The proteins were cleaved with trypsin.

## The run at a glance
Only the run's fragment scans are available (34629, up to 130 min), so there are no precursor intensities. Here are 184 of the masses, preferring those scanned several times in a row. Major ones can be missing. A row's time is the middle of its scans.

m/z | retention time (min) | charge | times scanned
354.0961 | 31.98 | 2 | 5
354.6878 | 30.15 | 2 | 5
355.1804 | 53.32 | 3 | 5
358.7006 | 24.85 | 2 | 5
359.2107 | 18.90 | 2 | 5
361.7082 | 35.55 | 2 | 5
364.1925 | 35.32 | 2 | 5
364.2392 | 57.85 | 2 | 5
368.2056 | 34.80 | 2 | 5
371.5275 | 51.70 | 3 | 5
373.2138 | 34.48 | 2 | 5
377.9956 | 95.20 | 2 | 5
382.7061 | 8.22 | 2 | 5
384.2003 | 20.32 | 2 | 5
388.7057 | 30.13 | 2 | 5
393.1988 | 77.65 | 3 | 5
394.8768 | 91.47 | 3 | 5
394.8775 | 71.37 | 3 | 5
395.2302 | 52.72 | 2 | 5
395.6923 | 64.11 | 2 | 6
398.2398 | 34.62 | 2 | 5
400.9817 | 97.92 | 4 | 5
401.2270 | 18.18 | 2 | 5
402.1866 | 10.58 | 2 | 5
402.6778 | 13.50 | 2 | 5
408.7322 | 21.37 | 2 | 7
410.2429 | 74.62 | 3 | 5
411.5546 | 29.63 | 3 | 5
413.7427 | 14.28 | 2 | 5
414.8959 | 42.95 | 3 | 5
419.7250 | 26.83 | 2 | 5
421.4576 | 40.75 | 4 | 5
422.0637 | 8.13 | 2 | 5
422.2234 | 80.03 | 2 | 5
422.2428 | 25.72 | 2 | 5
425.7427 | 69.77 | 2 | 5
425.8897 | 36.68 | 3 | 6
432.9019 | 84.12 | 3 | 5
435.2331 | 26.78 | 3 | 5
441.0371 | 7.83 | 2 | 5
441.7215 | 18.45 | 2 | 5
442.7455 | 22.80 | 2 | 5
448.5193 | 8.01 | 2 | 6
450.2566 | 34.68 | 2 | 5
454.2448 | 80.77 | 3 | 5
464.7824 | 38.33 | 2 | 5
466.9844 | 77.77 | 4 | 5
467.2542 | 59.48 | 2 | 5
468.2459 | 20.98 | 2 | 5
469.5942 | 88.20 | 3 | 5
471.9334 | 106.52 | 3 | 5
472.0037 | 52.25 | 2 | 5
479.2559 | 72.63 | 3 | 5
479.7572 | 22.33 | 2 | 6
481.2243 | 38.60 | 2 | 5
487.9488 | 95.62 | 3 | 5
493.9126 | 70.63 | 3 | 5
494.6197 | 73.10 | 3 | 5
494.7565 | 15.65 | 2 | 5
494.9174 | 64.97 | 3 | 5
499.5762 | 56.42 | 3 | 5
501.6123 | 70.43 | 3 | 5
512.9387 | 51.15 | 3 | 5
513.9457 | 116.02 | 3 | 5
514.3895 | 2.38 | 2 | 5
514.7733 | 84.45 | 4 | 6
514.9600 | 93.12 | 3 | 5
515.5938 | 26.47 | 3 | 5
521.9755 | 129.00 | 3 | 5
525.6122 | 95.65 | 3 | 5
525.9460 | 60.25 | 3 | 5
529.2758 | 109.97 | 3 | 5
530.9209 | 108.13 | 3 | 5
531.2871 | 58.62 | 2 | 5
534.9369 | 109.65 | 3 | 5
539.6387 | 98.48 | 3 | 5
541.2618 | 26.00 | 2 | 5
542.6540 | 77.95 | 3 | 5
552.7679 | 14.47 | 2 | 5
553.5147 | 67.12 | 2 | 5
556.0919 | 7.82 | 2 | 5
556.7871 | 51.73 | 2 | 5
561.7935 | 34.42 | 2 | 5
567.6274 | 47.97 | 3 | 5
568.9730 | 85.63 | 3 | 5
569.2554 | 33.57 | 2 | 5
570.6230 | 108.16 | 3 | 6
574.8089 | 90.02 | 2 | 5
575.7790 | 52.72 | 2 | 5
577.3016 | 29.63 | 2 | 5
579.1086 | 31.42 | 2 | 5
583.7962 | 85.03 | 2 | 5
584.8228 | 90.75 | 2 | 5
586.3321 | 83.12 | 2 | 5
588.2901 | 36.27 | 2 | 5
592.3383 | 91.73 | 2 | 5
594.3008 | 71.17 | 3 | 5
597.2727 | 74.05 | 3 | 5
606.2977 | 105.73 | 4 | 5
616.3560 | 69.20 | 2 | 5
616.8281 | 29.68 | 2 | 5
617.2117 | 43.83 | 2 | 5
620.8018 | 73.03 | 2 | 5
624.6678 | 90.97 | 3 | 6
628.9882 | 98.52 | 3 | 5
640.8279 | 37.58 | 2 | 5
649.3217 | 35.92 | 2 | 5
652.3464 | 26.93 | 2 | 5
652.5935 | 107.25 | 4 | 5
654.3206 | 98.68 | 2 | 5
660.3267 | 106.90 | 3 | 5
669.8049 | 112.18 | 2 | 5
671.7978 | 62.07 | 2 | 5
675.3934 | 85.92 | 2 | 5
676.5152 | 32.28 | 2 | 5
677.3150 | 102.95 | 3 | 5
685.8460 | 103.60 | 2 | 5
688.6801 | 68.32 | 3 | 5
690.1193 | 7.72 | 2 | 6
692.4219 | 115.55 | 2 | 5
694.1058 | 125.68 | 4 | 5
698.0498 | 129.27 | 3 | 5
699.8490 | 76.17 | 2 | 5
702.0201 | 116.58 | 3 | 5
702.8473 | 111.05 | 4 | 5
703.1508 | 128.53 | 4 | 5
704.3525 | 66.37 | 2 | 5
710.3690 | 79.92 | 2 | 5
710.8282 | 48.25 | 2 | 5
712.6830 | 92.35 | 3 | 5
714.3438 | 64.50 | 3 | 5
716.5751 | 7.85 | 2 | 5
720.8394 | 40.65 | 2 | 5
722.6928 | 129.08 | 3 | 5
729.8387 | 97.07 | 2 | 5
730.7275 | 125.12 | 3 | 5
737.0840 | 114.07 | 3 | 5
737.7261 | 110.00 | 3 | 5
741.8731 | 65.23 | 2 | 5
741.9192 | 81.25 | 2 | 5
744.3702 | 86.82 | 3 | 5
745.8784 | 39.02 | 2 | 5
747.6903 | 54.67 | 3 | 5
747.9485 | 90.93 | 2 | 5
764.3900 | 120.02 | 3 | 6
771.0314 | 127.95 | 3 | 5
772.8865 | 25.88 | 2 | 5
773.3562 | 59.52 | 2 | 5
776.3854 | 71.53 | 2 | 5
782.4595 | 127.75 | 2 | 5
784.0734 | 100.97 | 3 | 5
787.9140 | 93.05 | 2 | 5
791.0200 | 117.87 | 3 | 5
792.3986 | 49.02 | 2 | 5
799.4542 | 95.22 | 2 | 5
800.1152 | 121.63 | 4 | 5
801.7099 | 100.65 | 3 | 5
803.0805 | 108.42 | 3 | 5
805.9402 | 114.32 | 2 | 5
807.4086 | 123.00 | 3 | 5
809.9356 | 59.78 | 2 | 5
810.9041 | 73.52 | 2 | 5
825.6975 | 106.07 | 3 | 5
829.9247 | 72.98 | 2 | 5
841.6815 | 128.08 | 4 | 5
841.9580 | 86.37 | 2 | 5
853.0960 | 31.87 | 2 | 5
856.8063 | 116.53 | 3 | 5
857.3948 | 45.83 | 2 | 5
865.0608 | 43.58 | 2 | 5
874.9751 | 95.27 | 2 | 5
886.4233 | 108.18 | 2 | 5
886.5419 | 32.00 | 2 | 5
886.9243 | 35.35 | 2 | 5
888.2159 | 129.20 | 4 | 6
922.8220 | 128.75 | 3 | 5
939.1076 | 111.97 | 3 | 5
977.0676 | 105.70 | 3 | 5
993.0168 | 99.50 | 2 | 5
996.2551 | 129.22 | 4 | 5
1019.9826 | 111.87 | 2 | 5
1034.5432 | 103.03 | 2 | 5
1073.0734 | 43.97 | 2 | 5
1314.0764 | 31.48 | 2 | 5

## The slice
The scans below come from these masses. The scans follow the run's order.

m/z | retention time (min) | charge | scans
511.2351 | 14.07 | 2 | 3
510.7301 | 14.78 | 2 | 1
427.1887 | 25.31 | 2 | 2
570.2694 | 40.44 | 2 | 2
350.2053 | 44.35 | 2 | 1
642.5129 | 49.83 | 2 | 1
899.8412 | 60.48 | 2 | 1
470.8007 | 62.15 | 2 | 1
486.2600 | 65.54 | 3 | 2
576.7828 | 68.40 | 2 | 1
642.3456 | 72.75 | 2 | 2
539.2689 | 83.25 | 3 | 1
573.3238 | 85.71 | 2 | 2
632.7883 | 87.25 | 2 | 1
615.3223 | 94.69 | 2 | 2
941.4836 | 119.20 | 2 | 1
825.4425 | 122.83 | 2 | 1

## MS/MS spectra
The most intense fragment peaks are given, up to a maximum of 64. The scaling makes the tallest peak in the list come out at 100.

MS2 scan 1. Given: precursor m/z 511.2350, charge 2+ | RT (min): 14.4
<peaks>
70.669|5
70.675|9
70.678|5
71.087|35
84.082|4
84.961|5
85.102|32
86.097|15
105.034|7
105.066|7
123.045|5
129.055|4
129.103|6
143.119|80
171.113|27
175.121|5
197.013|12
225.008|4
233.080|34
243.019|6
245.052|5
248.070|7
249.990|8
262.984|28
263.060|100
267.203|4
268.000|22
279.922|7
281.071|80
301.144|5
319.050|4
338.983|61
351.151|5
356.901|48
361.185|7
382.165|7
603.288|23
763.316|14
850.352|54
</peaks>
Best hit: GISC[Carbamidomethyl]NQGER selected as M+1 (probable, 90%)
Ion assignments: {"imm. L/I": 86.097, "a2": 143.119, "b2": 171.113, "y1": 175.121, "y3": 361.185, "y6^2": 382.165, "y5": 603.288, "y6": 763.316, "y7": 850.352}

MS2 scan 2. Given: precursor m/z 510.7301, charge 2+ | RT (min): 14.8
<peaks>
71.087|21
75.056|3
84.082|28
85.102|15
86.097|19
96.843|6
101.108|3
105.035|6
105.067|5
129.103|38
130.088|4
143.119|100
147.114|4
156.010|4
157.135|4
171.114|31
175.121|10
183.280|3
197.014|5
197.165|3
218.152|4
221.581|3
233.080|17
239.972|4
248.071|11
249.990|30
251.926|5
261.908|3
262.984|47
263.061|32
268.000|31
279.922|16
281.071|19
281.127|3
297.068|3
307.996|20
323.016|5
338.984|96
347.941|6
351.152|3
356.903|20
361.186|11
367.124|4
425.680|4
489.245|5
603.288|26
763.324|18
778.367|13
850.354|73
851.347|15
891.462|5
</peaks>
Best hit: GISC[Carbamidomethyl]NQGER (secure, 99%)
Ion assignments: {"imm. L/I": 86.097, "a2": 143.119, "b2": 171.114, "y1": 175.121, "y3": 361.186, "y7^2": 425.680, "y4": 489.245, "y5": 603.288, "y6": 763.324, "y7": 850.354}

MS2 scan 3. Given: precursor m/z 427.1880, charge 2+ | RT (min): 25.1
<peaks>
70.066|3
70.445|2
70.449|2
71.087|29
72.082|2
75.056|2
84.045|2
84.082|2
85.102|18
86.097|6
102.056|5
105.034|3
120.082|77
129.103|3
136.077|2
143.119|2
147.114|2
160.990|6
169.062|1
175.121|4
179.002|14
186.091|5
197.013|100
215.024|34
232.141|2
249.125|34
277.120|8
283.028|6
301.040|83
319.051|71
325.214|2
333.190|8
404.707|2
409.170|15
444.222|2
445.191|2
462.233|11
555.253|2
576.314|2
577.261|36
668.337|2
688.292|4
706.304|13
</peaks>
Best hit: FEDETGR (secure, 99%)
Ion assignments: {"imm. E-H2O": 84.045, "imm. E": 102.056, "imm. F": 120.082, "y1": 175.121, "y2": 232.141, "a2": 249.125, "b2": 277.120, "y3": 333.190, "y4-H2O": 444.222, "y4": 462.233, "y5": 577.261, "y6-H2O": 688.292, "y6": 706.304}

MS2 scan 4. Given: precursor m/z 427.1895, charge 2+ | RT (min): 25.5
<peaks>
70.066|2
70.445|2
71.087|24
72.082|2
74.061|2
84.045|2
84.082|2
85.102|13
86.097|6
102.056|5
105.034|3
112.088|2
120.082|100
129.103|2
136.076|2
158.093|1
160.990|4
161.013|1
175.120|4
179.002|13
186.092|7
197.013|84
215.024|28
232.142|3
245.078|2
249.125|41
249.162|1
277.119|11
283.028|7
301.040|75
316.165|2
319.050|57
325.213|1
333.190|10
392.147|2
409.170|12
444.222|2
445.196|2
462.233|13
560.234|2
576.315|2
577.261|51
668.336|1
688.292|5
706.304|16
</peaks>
The same precursor as scan 3 and at about the same time. Recurring here: scan 3's b2, y1, y2, y3, y4, y5 and y6.
Best hit: FEDETGR (secure, 99%)
Ion assignments: {"imm. T": 74.061, "imm. E-H2O": 84.045, "imm. E": 102.056, "imm. R-NH3": 112.088, "imm. F": 120.082, "y1-NH3": 158.093, "y1": 175.120, "y2": 232.142, "int. ED": 245.078, "a2": 249.125, "b2": 277.119, "y3-NH3": 316.165, "y3": 333.190, "b3": 392.147, "y4-H2O": 444.222, "y4": 462.233, "y5-NH3": 560.234, "y5": 577.261, "y6-H2O": 688.292, "y6": 706.304}

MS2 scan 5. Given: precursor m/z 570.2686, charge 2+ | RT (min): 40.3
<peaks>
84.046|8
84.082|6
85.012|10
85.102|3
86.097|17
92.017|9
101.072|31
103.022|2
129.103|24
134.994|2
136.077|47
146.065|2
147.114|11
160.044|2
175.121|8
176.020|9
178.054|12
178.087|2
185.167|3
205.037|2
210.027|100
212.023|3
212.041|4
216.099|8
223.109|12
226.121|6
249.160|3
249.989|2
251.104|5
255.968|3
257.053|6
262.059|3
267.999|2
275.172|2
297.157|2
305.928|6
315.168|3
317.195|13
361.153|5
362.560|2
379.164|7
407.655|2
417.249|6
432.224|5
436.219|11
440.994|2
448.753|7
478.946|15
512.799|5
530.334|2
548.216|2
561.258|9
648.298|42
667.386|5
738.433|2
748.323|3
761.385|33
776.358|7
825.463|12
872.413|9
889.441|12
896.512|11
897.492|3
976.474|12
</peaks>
Best hit: YSQLSEDAAR (secure, 99%)
Ion assignments: {"imm. E-H2O": 84.046, "imm. L/I": 86.097, "imm. Q": 101.072, "imm. Y": 136.077, "y1": 175.121, "a2": 223.109, "b2": 251.104, "y3": 317.195, "b3-H2O": 361.153, "b3": 379.164, "y4": 432.224, "y8-H2O^2": 436.219, "y6": 648.298, "y7": 761.385, "y8-NH3": 872.413, "y8": 889.441, "y9": 976.474}
Probable second peptide in the scan: DKASAHLAAGAK (2+, m/z 570.31): y1 147.114, y3 275.172, b3 315.168, y5 417.249, y6 530.334, y8 738.433, y9 825.463

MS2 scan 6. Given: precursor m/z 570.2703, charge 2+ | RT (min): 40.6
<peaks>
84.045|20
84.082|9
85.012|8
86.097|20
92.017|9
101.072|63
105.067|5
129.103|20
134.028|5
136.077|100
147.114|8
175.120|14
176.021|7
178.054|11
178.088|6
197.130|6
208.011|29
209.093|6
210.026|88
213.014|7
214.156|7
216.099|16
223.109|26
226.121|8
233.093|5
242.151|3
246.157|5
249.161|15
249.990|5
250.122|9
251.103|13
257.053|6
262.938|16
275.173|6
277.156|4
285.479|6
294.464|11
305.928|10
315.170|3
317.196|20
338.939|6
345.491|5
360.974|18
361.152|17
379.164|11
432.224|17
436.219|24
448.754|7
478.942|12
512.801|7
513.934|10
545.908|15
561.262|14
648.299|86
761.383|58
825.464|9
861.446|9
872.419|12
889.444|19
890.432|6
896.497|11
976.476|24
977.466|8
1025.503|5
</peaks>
The same precursor as scan 5 and at about the same time. Recurring here: that scan's b3, y1, y3, y4, y6, y7, y8 and y9.
Best hit: YSQLSEDAAR (secure, 99%)
Ion assignments: {"imm. E-H2O": 84.045, "imm. L/I": 86.097, "imm. Q": 101.072, "imm. Y": 136.077, "y1": 175.120, "int. QL-CO": 214.156, "int. SQ": 216.099, "a2": 223.109, "b2-H2O": 233.093, "int. QL": 242.151, "y2": 246.157, "b2": 251.103, "y3": 317.196, "b3-H2O": 361.152, "b3": 379.164, "y4": 432.224, "y8-H2O^2": 436.219, "y5": 561.262, "y6": 648.299, "y7": 761.383, "y8-NH3": 872.419, "y8": 889.444, "y9": 976.476}
Probable second peptide in the scan: DKASAHLAAGAK (2+, m/z 570.31): y1 147.114, y3 275.173, b3 315.170, y9 825.464, y10 896.497

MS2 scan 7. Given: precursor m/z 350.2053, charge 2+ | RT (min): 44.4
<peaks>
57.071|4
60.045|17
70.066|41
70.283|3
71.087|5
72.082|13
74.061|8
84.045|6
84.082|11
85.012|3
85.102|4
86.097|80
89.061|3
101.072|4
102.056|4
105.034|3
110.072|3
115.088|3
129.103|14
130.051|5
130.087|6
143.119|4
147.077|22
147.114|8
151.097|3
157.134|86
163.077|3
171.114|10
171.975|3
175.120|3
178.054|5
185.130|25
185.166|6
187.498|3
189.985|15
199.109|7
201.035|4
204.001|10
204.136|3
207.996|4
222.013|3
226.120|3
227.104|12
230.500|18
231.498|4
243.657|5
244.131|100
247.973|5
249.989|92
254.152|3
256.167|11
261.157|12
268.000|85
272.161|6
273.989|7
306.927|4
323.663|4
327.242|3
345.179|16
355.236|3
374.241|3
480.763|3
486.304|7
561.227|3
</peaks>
Best hit: AIAVTPQ (secure, 99%)
Ion assignments: {"imm. P": 70.066, "imm. V": 72.082, "imm. T": 74.061, "imm. Q-NH3": 84.045, "imm. L/I": 86.097, "imm. Q": 101.072, "y1-NH3": 130.051, "int. AV-CO": 143.119, "y1": 147.077, "a2": 157.134, "int. AV": 171.114, "b2": 185.130, "int. TP": 199.109, "y2-H2O": 226.120, "y2-NH3": 227.104, "y2": 244.131, "int. AVT-H2O": 254.152, "b3": 256.167, "int. AVT": 272.161, "a4": 327.242, "y3": 345.179, "b4": 355.236}

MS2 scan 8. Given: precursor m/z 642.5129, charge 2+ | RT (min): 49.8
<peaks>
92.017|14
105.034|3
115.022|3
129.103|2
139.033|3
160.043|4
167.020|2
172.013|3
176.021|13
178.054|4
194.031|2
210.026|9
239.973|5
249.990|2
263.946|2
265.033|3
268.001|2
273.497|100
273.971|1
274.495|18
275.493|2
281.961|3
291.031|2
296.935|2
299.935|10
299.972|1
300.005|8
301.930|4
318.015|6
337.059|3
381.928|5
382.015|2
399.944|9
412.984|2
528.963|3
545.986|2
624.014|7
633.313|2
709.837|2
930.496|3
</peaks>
Best hit: not identified

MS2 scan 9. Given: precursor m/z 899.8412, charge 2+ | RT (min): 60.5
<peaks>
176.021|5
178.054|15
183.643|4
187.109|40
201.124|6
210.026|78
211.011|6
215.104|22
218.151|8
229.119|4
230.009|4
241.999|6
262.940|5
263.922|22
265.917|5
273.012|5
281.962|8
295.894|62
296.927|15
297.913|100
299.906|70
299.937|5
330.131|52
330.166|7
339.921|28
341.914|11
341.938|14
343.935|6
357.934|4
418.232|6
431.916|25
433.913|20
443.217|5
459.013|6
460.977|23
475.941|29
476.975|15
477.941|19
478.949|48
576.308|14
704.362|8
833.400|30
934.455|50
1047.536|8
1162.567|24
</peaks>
Best hit: unidentified

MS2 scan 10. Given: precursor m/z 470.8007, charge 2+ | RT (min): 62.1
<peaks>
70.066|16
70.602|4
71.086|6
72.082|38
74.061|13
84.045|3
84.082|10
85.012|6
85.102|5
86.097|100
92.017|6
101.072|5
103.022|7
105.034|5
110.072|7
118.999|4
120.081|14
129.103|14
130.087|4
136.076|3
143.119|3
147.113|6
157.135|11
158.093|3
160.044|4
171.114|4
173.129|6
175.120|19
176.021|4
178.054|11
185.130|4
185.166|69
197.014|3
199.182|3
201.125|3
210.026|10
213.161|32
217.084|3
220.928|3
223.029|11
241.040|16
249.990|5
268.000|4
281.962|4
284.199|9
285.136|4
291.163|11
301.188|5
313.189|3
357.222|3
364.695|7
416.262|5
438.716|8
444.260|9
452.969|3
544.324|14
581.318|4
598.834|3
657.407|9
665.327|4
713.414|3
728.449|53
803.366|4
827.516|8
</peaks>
Best hit: IVAIQLQR (secure, 99%)
Ion assignments: {"imm. V": 72.082, "imm. Q-NH3": 84.045, "imm. L/I": 86.097, "imm. Q": 101.072, "int. VA-CO": 143.119, "int. AI-CO": 157.135, "y1-NH3": 158.093, "int. VA": 171.114, "y1": 175.120, "int. AI": 185.130, "a2": 185.166, "b2": 213.161, "b3": 284.199, "int. AIQ": 313.189, "y3": 416.262, "y4": 544.324, "y5": 657.407, "y6": 728.449, "y7": 827.516}

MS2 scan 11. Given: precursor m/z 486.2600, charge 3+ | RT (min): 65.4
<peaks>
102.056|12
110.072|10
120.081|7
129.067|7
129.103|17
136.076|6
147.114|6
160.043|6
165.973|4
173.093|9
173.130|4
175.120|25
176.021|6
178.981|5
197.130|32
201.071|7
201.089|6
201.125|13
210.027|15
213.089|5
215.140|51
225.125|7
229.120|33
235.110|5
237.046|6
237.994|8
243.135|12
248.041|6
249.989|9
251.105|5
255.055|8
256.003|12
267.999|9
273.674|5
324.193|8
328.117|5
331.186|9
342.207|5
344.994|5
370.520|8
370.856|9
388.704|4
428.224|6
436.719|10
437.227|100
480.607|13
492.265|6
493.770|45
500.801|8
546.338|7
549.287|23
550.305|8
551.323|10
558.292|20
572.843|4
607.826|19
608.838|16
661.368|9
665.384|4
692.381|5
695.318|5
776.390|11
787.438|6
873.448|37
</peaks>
Best hit: EIVELPDDKKDR (secure, 99%)
Ion assignments: {"a1": 102.056, "y1": 175.120, "int. VE-CO": 201.125, "int. PD": 213.089, "a2": 215.140, "b2-H2O": 225.125, "int. VE": 229.120, "b2": 243.135, "y4^2": 273.674, "b3-H2O": 324.193, "int. PDD": 328.117, "y5^2": 331.186, "b3": 342.207, "y6^2": 388.704, "y7-H2O^2": 428.224, "y7^2": 437.227, "y8^2": 493.770, "y4": 546.338, "y9-H2O^2": 549.287, "y9^2": 558.292, "y10^2": 607.826, "y5": 661.368, "y6": 776.390, "y7": 873.448}

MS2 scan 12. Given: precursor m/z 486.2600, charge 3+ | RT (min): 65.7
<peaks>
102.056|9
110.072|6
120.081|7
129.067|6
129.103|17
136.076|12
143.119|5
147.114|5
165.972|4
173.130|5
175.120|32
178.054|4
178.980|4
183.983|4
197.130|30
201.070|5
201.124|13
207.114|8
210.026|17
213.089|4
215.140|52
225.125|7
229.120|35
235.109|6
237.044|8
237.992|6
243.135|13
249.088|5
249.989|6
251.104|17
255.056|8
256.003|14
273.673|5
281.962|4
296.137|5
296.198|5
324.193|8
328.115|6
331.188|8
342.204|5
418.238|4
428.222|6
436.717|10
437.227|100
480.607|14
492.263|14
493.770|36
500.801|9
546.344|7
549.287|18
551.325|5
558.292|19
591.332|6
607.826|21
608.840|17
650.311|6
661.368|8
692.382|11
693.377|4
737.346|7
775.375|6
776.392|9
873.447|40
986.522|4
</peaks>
The same precursor as scan 11 and at about the same time. Recurring here: scan 11's y5, y5^2, y6, y7, y7^2, y8^2, y9^2 and y10^2.
Best hit: EIVELPDDKKDR (secure, 99%)
Ion assignments: {"a1": 102.056, "y1": 175.120, "int. VE-CO": 201.124, "int. PD": 213.089, "a2": 215.140, "b2-H2O": 225.125, "int. VE": 229.120, "b2": 243.135, "y4^2": 273.673, "b3-H2O": 324.193, "int. PDD": 328.115, "y5^2": 331.188, "b3": 342.204, "y7-H2O^2": 428.222, "y7^2": 437.227, "y8^2": 493.770, "y4": 546.344, "y9-H2O^2": 549.287, "y9^2": 558.292, "y10^2": 607.826, "y5": 661.368, "y6": 776.392, "y7": 873.447}

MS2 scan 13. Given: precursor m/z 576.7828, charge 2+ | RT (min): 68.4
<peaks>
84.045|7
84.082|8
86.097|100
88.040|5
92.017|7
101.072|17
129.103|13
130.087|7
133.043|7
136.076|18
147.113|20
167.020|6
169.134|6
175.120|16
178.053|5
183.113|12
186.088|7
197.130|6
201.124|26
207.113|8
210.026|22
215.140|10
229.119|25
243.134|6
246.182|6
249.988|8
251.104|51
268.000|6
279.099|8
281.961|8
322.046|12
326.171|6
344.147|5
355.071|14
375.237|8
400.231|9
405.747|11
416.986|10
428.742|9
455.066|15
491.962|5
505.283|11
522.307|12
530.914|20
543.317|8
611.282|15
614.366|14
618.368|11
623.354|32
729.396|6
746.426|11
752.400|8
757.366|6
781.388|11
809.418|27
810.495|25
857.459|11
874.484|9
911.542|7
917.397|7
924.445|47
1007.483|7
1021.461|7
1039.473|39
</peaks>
Best hit: LDDGETFTVR (secure, 99%)
Ion assignments: {"imm. E-H2O": 84.045, "imm. L/I": 86.097, "imm. D": 88.040, "y1": 175.120, "a2": 201.124, "b2": 229.119, "b3": 344.147, "y3": 375.237, "y4-NH3": 505.283, "y4": 522.307, "y5": 623.354, "y6": 752.400, "y7": 809.418, "y8": 924.445, "y9-H2O": 1021.461, "y9": 1039.473}

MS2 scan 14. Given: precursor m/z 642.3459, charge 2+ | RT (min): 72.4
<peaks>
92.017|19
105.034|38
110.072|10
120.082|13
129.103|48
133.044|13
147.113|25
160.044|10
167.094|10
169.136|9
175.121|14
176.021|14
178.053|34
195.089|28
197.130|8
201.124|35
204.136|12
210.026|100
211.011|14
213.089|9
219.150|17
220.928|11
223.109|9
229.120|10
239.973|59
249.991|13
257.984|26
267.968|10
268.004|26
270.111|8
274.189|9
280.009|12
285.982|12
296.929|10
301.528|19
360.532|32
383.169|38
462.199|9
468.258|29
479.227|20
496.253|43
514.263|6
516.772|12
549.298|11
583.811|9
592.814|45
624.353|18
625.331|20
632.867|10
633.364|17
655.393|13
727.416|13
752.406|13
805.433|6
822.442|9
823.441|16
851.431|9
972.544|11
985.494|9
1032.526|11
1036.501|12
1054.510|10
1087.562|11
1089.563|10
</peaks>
Best hit: VPDGPLTSELQK (probable, 90%)
Ion assignments: {"y1-H2O": 129.103, "y1": 147.113, "a2": 169.136, "b2": 197.130, "y11-H2O^2": 583.811, "y11^2": 592.814, "y9": 972.544, "y10": 1087.562}

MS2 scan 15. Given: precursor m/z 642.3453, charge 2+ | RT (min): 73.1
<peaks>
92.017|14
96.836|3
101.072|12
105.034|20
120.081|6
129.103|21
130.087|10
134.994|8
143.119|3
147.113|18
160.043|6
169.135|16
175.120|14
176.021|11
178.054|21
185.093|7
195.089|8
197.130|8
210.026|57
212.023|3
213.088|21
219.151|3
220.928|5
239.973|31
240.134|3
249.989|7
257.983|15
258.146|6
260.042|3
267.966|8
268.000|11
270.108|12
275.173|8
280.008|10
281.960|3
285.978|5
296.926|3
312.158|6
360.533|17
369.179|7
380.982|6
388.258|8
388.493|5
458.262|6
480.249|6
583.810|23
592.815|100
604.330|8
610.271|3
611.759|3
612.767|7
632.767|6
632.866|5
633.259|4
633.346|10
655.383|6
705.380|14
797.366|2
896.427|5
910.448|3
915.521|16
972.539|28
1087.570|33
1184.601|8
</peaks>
The same precursor as scan 14. The peaks in common include scan 14's b2, y1, y9, y10 and y11^2.
Best hit: VPDGPLTSELQK (secure, 99%)
Ion assignments: {"imm. Q": 101.072, "y1-H2O": 129.103, "y1-NH3": 130.087, "y1": 147.113, "a2": 169.135, "int. PD-CO": 185.093, "b2": 197.130, "int. PD": 213.088, "y2-NH3": 258.146, "int. PDG": 270.108, "y2": 275.173, "b3": 312.158, "b4": 369.179, "y3": 388.258, "y8^2": 458.262, "int. PDGPL": 480.249, "y11-H2O^2": 583.810, "y11^2": 592.815, "y5": 604.330, "parent-H2O^2": 633.346, "y6": 705.380, "b9": 896.427, "y8": 915.521, "y9": 972.539, "y10": 1087.570}

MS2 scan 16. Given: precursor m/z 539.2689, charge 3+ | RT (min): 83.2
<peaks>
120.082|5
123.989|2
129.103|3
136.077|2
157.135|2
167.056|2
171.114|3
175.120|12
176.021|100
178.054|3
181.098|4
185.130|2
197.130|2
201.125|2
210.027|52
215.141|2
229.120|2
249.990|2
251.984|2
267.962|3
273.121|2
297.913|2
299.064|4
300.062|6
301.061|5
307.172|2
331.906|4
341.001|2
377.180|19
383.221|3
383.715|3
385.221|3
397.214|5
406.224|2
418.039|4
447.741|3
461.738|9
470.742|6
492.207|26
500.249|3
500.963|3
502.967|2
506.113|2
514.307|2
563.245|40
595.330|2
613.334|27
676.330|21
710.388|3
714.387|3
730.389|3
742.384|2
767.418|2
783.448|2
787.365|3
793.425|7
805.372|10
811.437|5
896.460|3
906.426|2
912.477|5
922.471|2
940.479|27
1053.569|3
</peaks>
Best hit: LDRLDPTELADSDR (secure, 99%)
Ion assignments: {"int. LA-CO": 157.135, "y1": 175.120, "int. LA": 185.130, "a2": 201.125, "b2": 229.120, "y2-NH3": 273.121, "b5^2": 307.172, "y3": 377.180, "b3": 385.221, "b7-H2O^2": 397.214, "b7^2": 406.224, "b8-H2O^2": 461.738, "b8^2": 470.742, "y4": 492.207, "int. DRLD": 500.249, "y5": 563.245, "b5-H2O": 595.330, "b5": 613.334, "y6": 676.330, "b6": 710.388, "y7-H2O": 787.365, "b7-H2O": 793.425, "y7": 805.372, "b7": 811.437, "y8": 906.426, "b8-H2O": 922.471, "b8": 940.479, "b9": 1053.569}

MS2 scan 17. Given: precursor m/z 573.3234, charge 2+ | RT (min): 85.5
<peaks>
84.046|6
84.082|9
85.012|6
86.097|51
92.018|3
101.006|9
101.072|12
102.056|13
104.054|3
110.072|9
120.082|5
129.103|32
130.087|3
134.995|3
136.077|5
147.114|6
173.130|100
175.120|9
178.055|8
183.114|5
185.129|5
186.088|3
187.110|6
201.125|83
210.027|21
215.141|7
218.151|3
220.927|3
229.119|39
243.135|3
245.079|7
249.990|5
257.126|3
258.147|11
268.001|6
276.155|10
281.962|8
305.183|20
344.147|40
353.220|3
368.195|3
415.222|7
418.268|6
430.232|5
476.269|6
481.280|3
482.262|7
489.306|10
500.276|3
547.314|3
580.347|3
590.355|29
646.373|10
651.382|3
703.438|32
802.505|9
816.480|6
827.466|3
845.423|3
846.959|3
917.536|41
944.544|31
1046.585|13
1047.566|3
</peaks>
Best hit: VEDVLTAISAK (secure, 99%)
Ion assignments: {"imm. E-H2O": 84.046, "imm. K-NH3": 84.082, "imm. L/I": 86.097, "imm. E": 102.056, "y1-H2O": 129.103, "y1-NH3": 130.087, "y1": 147.114, "int. AI": 185.129, "a2": 201.125, "int. LT": 215.141, "y2": 218.151, "b2": 229.119, "int. ED": 245.079, "y3": 305.183, "b3": 344.147, "y4": 418.268, "y5": 489.306, "y6": 590.355, "y7": 703.438, "y8": 802.505, "y9": 917.536, "y10": 1046.585}

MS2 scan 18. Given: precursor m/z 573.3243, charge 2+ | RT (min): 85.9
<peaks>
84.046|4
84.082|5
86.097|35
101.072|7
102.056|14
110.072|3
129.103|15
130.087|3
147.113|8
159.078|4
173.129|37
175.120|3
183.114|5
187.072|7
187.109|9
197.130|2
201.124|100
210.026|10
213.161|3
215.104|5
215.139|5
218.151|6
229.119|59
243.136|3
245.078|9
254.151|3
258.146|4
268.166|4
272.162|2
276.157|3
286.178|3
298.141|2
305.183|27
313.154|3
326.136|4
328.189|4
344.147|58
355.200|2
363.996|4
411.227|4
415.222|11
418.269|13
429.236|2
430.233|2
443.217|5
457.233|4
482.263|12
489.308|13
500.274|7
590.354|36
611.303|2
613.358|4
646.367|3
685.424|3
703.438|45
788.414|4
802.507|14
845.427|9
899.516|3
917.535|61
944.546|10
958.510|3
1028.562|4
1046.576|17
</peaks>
Same precursor as scan 17 and at about the same time. Shared peaks include that scan's y3, y4, y5, y6, y7, y8, y9 and y10.
Best hit: VEDVLTAISAK (secure, 99%)
Ion assignments: {"imm. E-H2O": 84.046, "imm. K-NH3": 84.082, "imm. L/I": 86.097, "imm. E": 102.056, "y1-H2O": 129.103, "y1-NH3": 130.087, "y1": 147.113, "int. SA": 159.078, "int. DV-CO": 187.109, "int. LT-H2O": 197.130, "a2": 201.124, "int. VL": 213.161, "int. DV": 215.104, "int. LT": 215.139, "y2": 218.151, "b2": 229.119, "int. ED": 245.078, "int. AIS-H2O": 254.151, "int. LTA-H2O": 268.166, "int. AIS": 272.162, "int. LTA": 286.178, "y3": 305.183, "b3-H2O": 326.136, "int. DVL": 328.189, "b3": 344.147, "a4": 415.222, "y4": 418.269, "int. DVLT": 429.236, "b4": 443.217, "int. EDVL": 457.233, "y5": 489.308, "y6": 590.354, "y7-H2O": 685.424, "y7": 703.438, "y8": 802.507, "y9-H2O": 899.516, "y9": 917.535, "y10-H2O": 1028.562, "y10": 1046.576}

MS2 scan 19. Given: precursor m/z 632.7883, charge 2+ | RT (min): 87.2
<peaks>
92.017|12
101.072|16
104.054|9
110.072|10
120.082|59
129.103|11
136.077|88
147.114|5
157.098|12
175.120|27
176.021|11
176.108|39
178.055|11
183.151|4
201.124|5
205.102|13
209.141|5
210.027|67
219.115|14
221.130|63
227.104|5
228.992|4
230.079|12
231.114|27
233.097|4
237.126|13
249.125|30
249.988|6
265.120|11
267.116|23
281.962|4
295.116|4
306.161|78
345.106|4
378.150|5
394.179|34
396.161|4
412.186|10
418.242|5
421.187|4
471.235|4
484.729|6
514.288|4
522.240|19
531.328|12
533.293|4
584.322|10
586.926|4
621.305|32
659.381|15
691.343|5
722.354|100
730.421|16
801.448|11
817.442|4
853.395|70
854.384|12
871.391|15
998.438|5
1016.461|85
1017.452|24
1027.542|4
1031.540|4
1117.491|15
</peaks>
Best hit: FTYMTVTDMR (secure, 99%)
Ion assignments: {"imm. M": 104.054, "imm. F": 120.082, "imm. Y": 136.077, "y1": 175.120, "int. TV": 201.124, "int. MT-CO": 205.102, "a2": 221.130, "b2-H2O": 231.114, "int. MT": 233.097, "int. TY-CO": 237.126, "b2": 249.125, "int. TY": 265.120, "y2": 306.161, "int. TYM-H2O": 378.150, "b3-H2O": 394.179, "int. TYM": 396.161, "b3": 412.186, "y3": 421.187, "y4": 522.240, "y5": 621.305, "y6": 722.354, "y7": 853.395, "y8-H2O": 998.438, "y8": 1016.461}
Probable second peptide in the scan: HVYAIGDDPEAAQLSGVR (3+, m/z 633.32): y4 418.242, b4 471.235, y5 531.328, b5 584.322, y7 730.421

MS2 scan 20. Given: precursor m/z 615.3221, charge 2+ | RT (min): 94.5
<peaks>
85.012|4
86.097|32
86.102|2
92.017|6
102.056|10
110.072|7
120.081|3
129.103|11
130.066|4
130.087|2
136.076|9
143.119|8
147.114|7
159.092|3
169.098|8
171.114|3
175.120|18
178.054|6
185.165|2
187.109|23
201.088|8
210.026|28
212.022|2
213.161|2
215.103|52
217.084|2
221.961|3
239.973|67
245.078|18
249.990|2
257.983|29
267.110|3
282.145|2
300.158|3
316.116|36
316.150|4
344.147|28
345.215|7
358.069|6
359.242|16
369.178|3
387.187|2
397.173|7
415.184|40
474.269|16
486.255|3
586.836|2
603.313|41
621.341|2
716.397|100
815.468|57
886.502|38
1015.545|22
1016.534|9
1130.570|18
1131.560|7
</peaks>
Best hit: VDEAVLEDALR (secure, 99%)
Ion assignments: {"imm. L/I": 86.097, "imm. E": 102.056, "int. AV-CO": 143.119, "int. AV": 171.114, "y1": 175.120, "int. VL-CO": 185.165, "a2": 187.109, "int. EA": 201.088, "int. VL": 213.161, "b2": 215.103, "int. DE-CO": 217.084, "int. DE": 245.078, "int. EAV-H2O": 282.145, "int. EAV": 300.158, "int. DEA": 316.116, "a3": 316.150, "b3": 344.147, "y3": 359.242, "a4": 387.187, "b4-H2O": 397.173, "b4": 415.184, "y4": 474.269, "y5": 603.313, "y6": 716.397, "y7": 815.468, "y8": 886.502, "y9": 1015.545, "y10": 1130.570}

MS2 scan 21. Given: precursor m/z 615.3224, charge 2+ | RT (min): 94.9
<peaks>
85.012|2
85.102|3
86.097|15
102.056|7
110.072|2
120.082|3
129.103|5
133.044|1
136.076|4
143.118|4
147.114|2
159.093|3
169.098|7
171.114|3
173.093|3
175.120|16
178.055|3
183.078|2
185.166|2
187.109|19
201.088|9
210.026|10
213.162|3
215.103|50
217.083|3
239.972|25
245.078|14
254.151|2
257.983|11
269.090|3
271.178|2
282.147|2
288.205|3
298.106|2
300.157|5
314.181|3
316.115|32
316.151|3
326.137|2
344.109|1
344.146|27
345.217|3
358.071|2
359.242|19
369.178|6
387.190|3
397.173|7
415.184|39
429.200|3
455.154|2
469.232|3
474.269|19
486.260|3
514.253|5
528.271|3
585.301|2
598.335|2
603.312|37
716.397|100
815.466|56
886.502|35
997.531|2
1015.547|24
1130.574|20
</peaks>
Same precursor as scan 20 and at about the same time. The peaks in common include scan 20's y3, y4, y5, y6, y7, y8, y9 and y10.
Best hit: VDEAVLEDALR (secure, 99%)
Ion assignments: {"imm. L/I": 86.097, "imm. E": 102.056, "int. AV-CO": 143.118, "int. AV": 171.114, "int. EA-CO": 173.093, "y1": 175.120, "int. EA-H2O": 183.078, "int. VL-CO": 185.166, "a2": 187.109, "int. EA": 201.088, "int. VL": 213.162, "b2": 215.103, "int. DE-CO": 217.083, "int. DE": 245.078, "y2-NH3": 271.178, "int. EAV-H2O": 282.147, "y2": 288.205, "int. DEA-H2O": 298.106, "int. EAV": 300.157, "int. DEA": 316.115, "a3": 316.151, "b3-H2O": 326.137, "b3": 344.146, "y3": 359.242, "a4": 387.190, "b4-H2O": 397.173, "b4": 415.184, "int. LEDA": 429.200, "y4": 474.269, "a5": 486.260, "b5": 514.253, "y5-H2O": 585.301, "y5": 603.312, "y6": 716.397, "y7": 815.466, "y8": 886.502, "y9-H2O": 997.531, "y9": 1015.547, "y10": 1130.574}

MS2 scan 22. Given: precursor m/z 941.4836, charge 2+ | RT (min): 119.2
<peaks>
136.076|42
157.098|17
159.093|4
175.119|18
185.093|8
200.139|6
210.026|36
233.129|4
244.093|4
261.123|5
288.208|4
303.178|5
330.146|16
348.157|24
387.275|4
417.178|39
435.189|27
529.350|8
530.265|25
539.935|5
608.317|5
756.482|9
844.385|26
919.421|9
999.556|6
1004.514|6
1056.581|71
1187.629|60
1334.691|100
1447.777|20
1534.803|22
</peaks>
Best hit: SPYSIFMGNENIAAVLR (secure, 99%)
Ion assignments: {"imm. Y": 136.076, "a2": 157.098, "y1": 175.119, "b2": 185.093, "int. PY-CO": 233.129, "int. NE": 244.093, "int. PY": 261.123, "y2": 288.208, "b3-H2O": 330.146, "b3": 348.157, "y3": 387.275, "b4-H2O": 417.178, "b4": 435.189, "y5": 529.350, "b5-H2O": 530.265, "y7": 756.482, "y9": 999.556, "y10": 1056.581, "y11": 1187.629, "y12": 1334.691, "y13": 1447.777, "y14": 1534.803}

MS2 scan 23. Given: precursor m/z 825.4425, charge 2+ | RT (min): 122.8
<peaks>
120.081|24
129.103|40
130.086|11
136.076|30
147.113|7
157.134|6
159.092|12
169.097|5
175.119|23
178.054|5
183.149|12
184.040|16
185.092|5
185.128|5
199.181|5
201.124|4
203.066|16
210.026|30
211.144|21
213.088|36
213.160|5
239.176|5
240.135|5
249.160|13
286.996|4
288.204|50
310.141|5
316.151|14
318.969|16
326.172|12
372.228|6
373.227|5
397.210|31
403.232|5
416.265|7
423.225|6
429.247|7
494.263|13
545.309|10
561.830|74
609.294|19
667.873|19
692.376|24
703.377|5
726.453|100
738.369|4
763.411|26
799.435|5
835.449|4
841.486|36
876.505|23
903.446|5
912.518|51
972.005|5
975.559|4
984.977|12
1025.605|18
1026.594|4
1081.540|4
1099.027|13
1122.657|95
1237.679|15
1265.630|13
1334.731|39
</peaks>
Best hit: SDLPDPLADPLLDLR (secure, 99%)
Ion assignments: {"int. LA-CO": 157.134, "y1": 175.119, "int. LP-CO": 183.149, "int. PD-CO": 185.092, "int. LA": 185.128, "b2": 203.066, "int. LP": 211.144, "int. PD": 213.088, "y2": 288.204, "int. PDP": 310.141, "b3": 316.151, "int. DLP": 326.172, "int. DPLA": 397.210, "y3": 403.232, "int. LPDP": 423.225, "int. PDPLA": 494.263, "y10^2": 561.830, "int. PDPLAD": 609.294, "y12^2": 667.873, "y6": 726.453, "b7": 738.369, "y7": 841.486, "y8": 912.518, "y9": 1025.605, "y10": 1122.657, "y11": 1237.679, "y12": 1334.731}

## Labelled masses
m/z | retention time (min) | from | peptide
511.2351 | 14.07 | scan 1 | GISC[Carbamidomethyl]NQGER selected as M+1
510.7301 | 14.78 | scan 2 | GISC[Carbamidomethyl]NQGER
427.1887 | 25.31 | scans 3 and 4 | FEDETGR
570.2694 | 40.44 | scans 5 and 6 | YSQLSEDAAR
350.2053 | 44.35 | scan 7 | AIAVTPQ
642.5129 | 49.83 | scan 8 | no label
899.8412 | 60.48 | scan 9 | no label
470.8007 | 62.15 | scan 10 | IVAIQLQR
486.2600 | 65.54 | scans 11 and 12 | EIVELPDDKKDR
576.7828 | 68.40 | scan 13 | LDDGETFTVR
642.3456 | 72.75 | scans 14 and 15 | VPDGPLTSELQK
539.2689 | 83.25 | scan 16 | LDRLDPTELADSDR
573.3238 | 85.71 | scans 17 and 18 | VEDVLTAISAK
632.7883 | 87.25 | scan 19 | FTYMTVTDMR
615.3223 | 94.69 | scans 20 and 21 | VDEAVLEDALR
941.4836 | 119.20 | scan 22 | SPYSIFMGNENIAAVLR
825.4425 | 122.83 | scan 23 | SDLPDPLADPLLDLR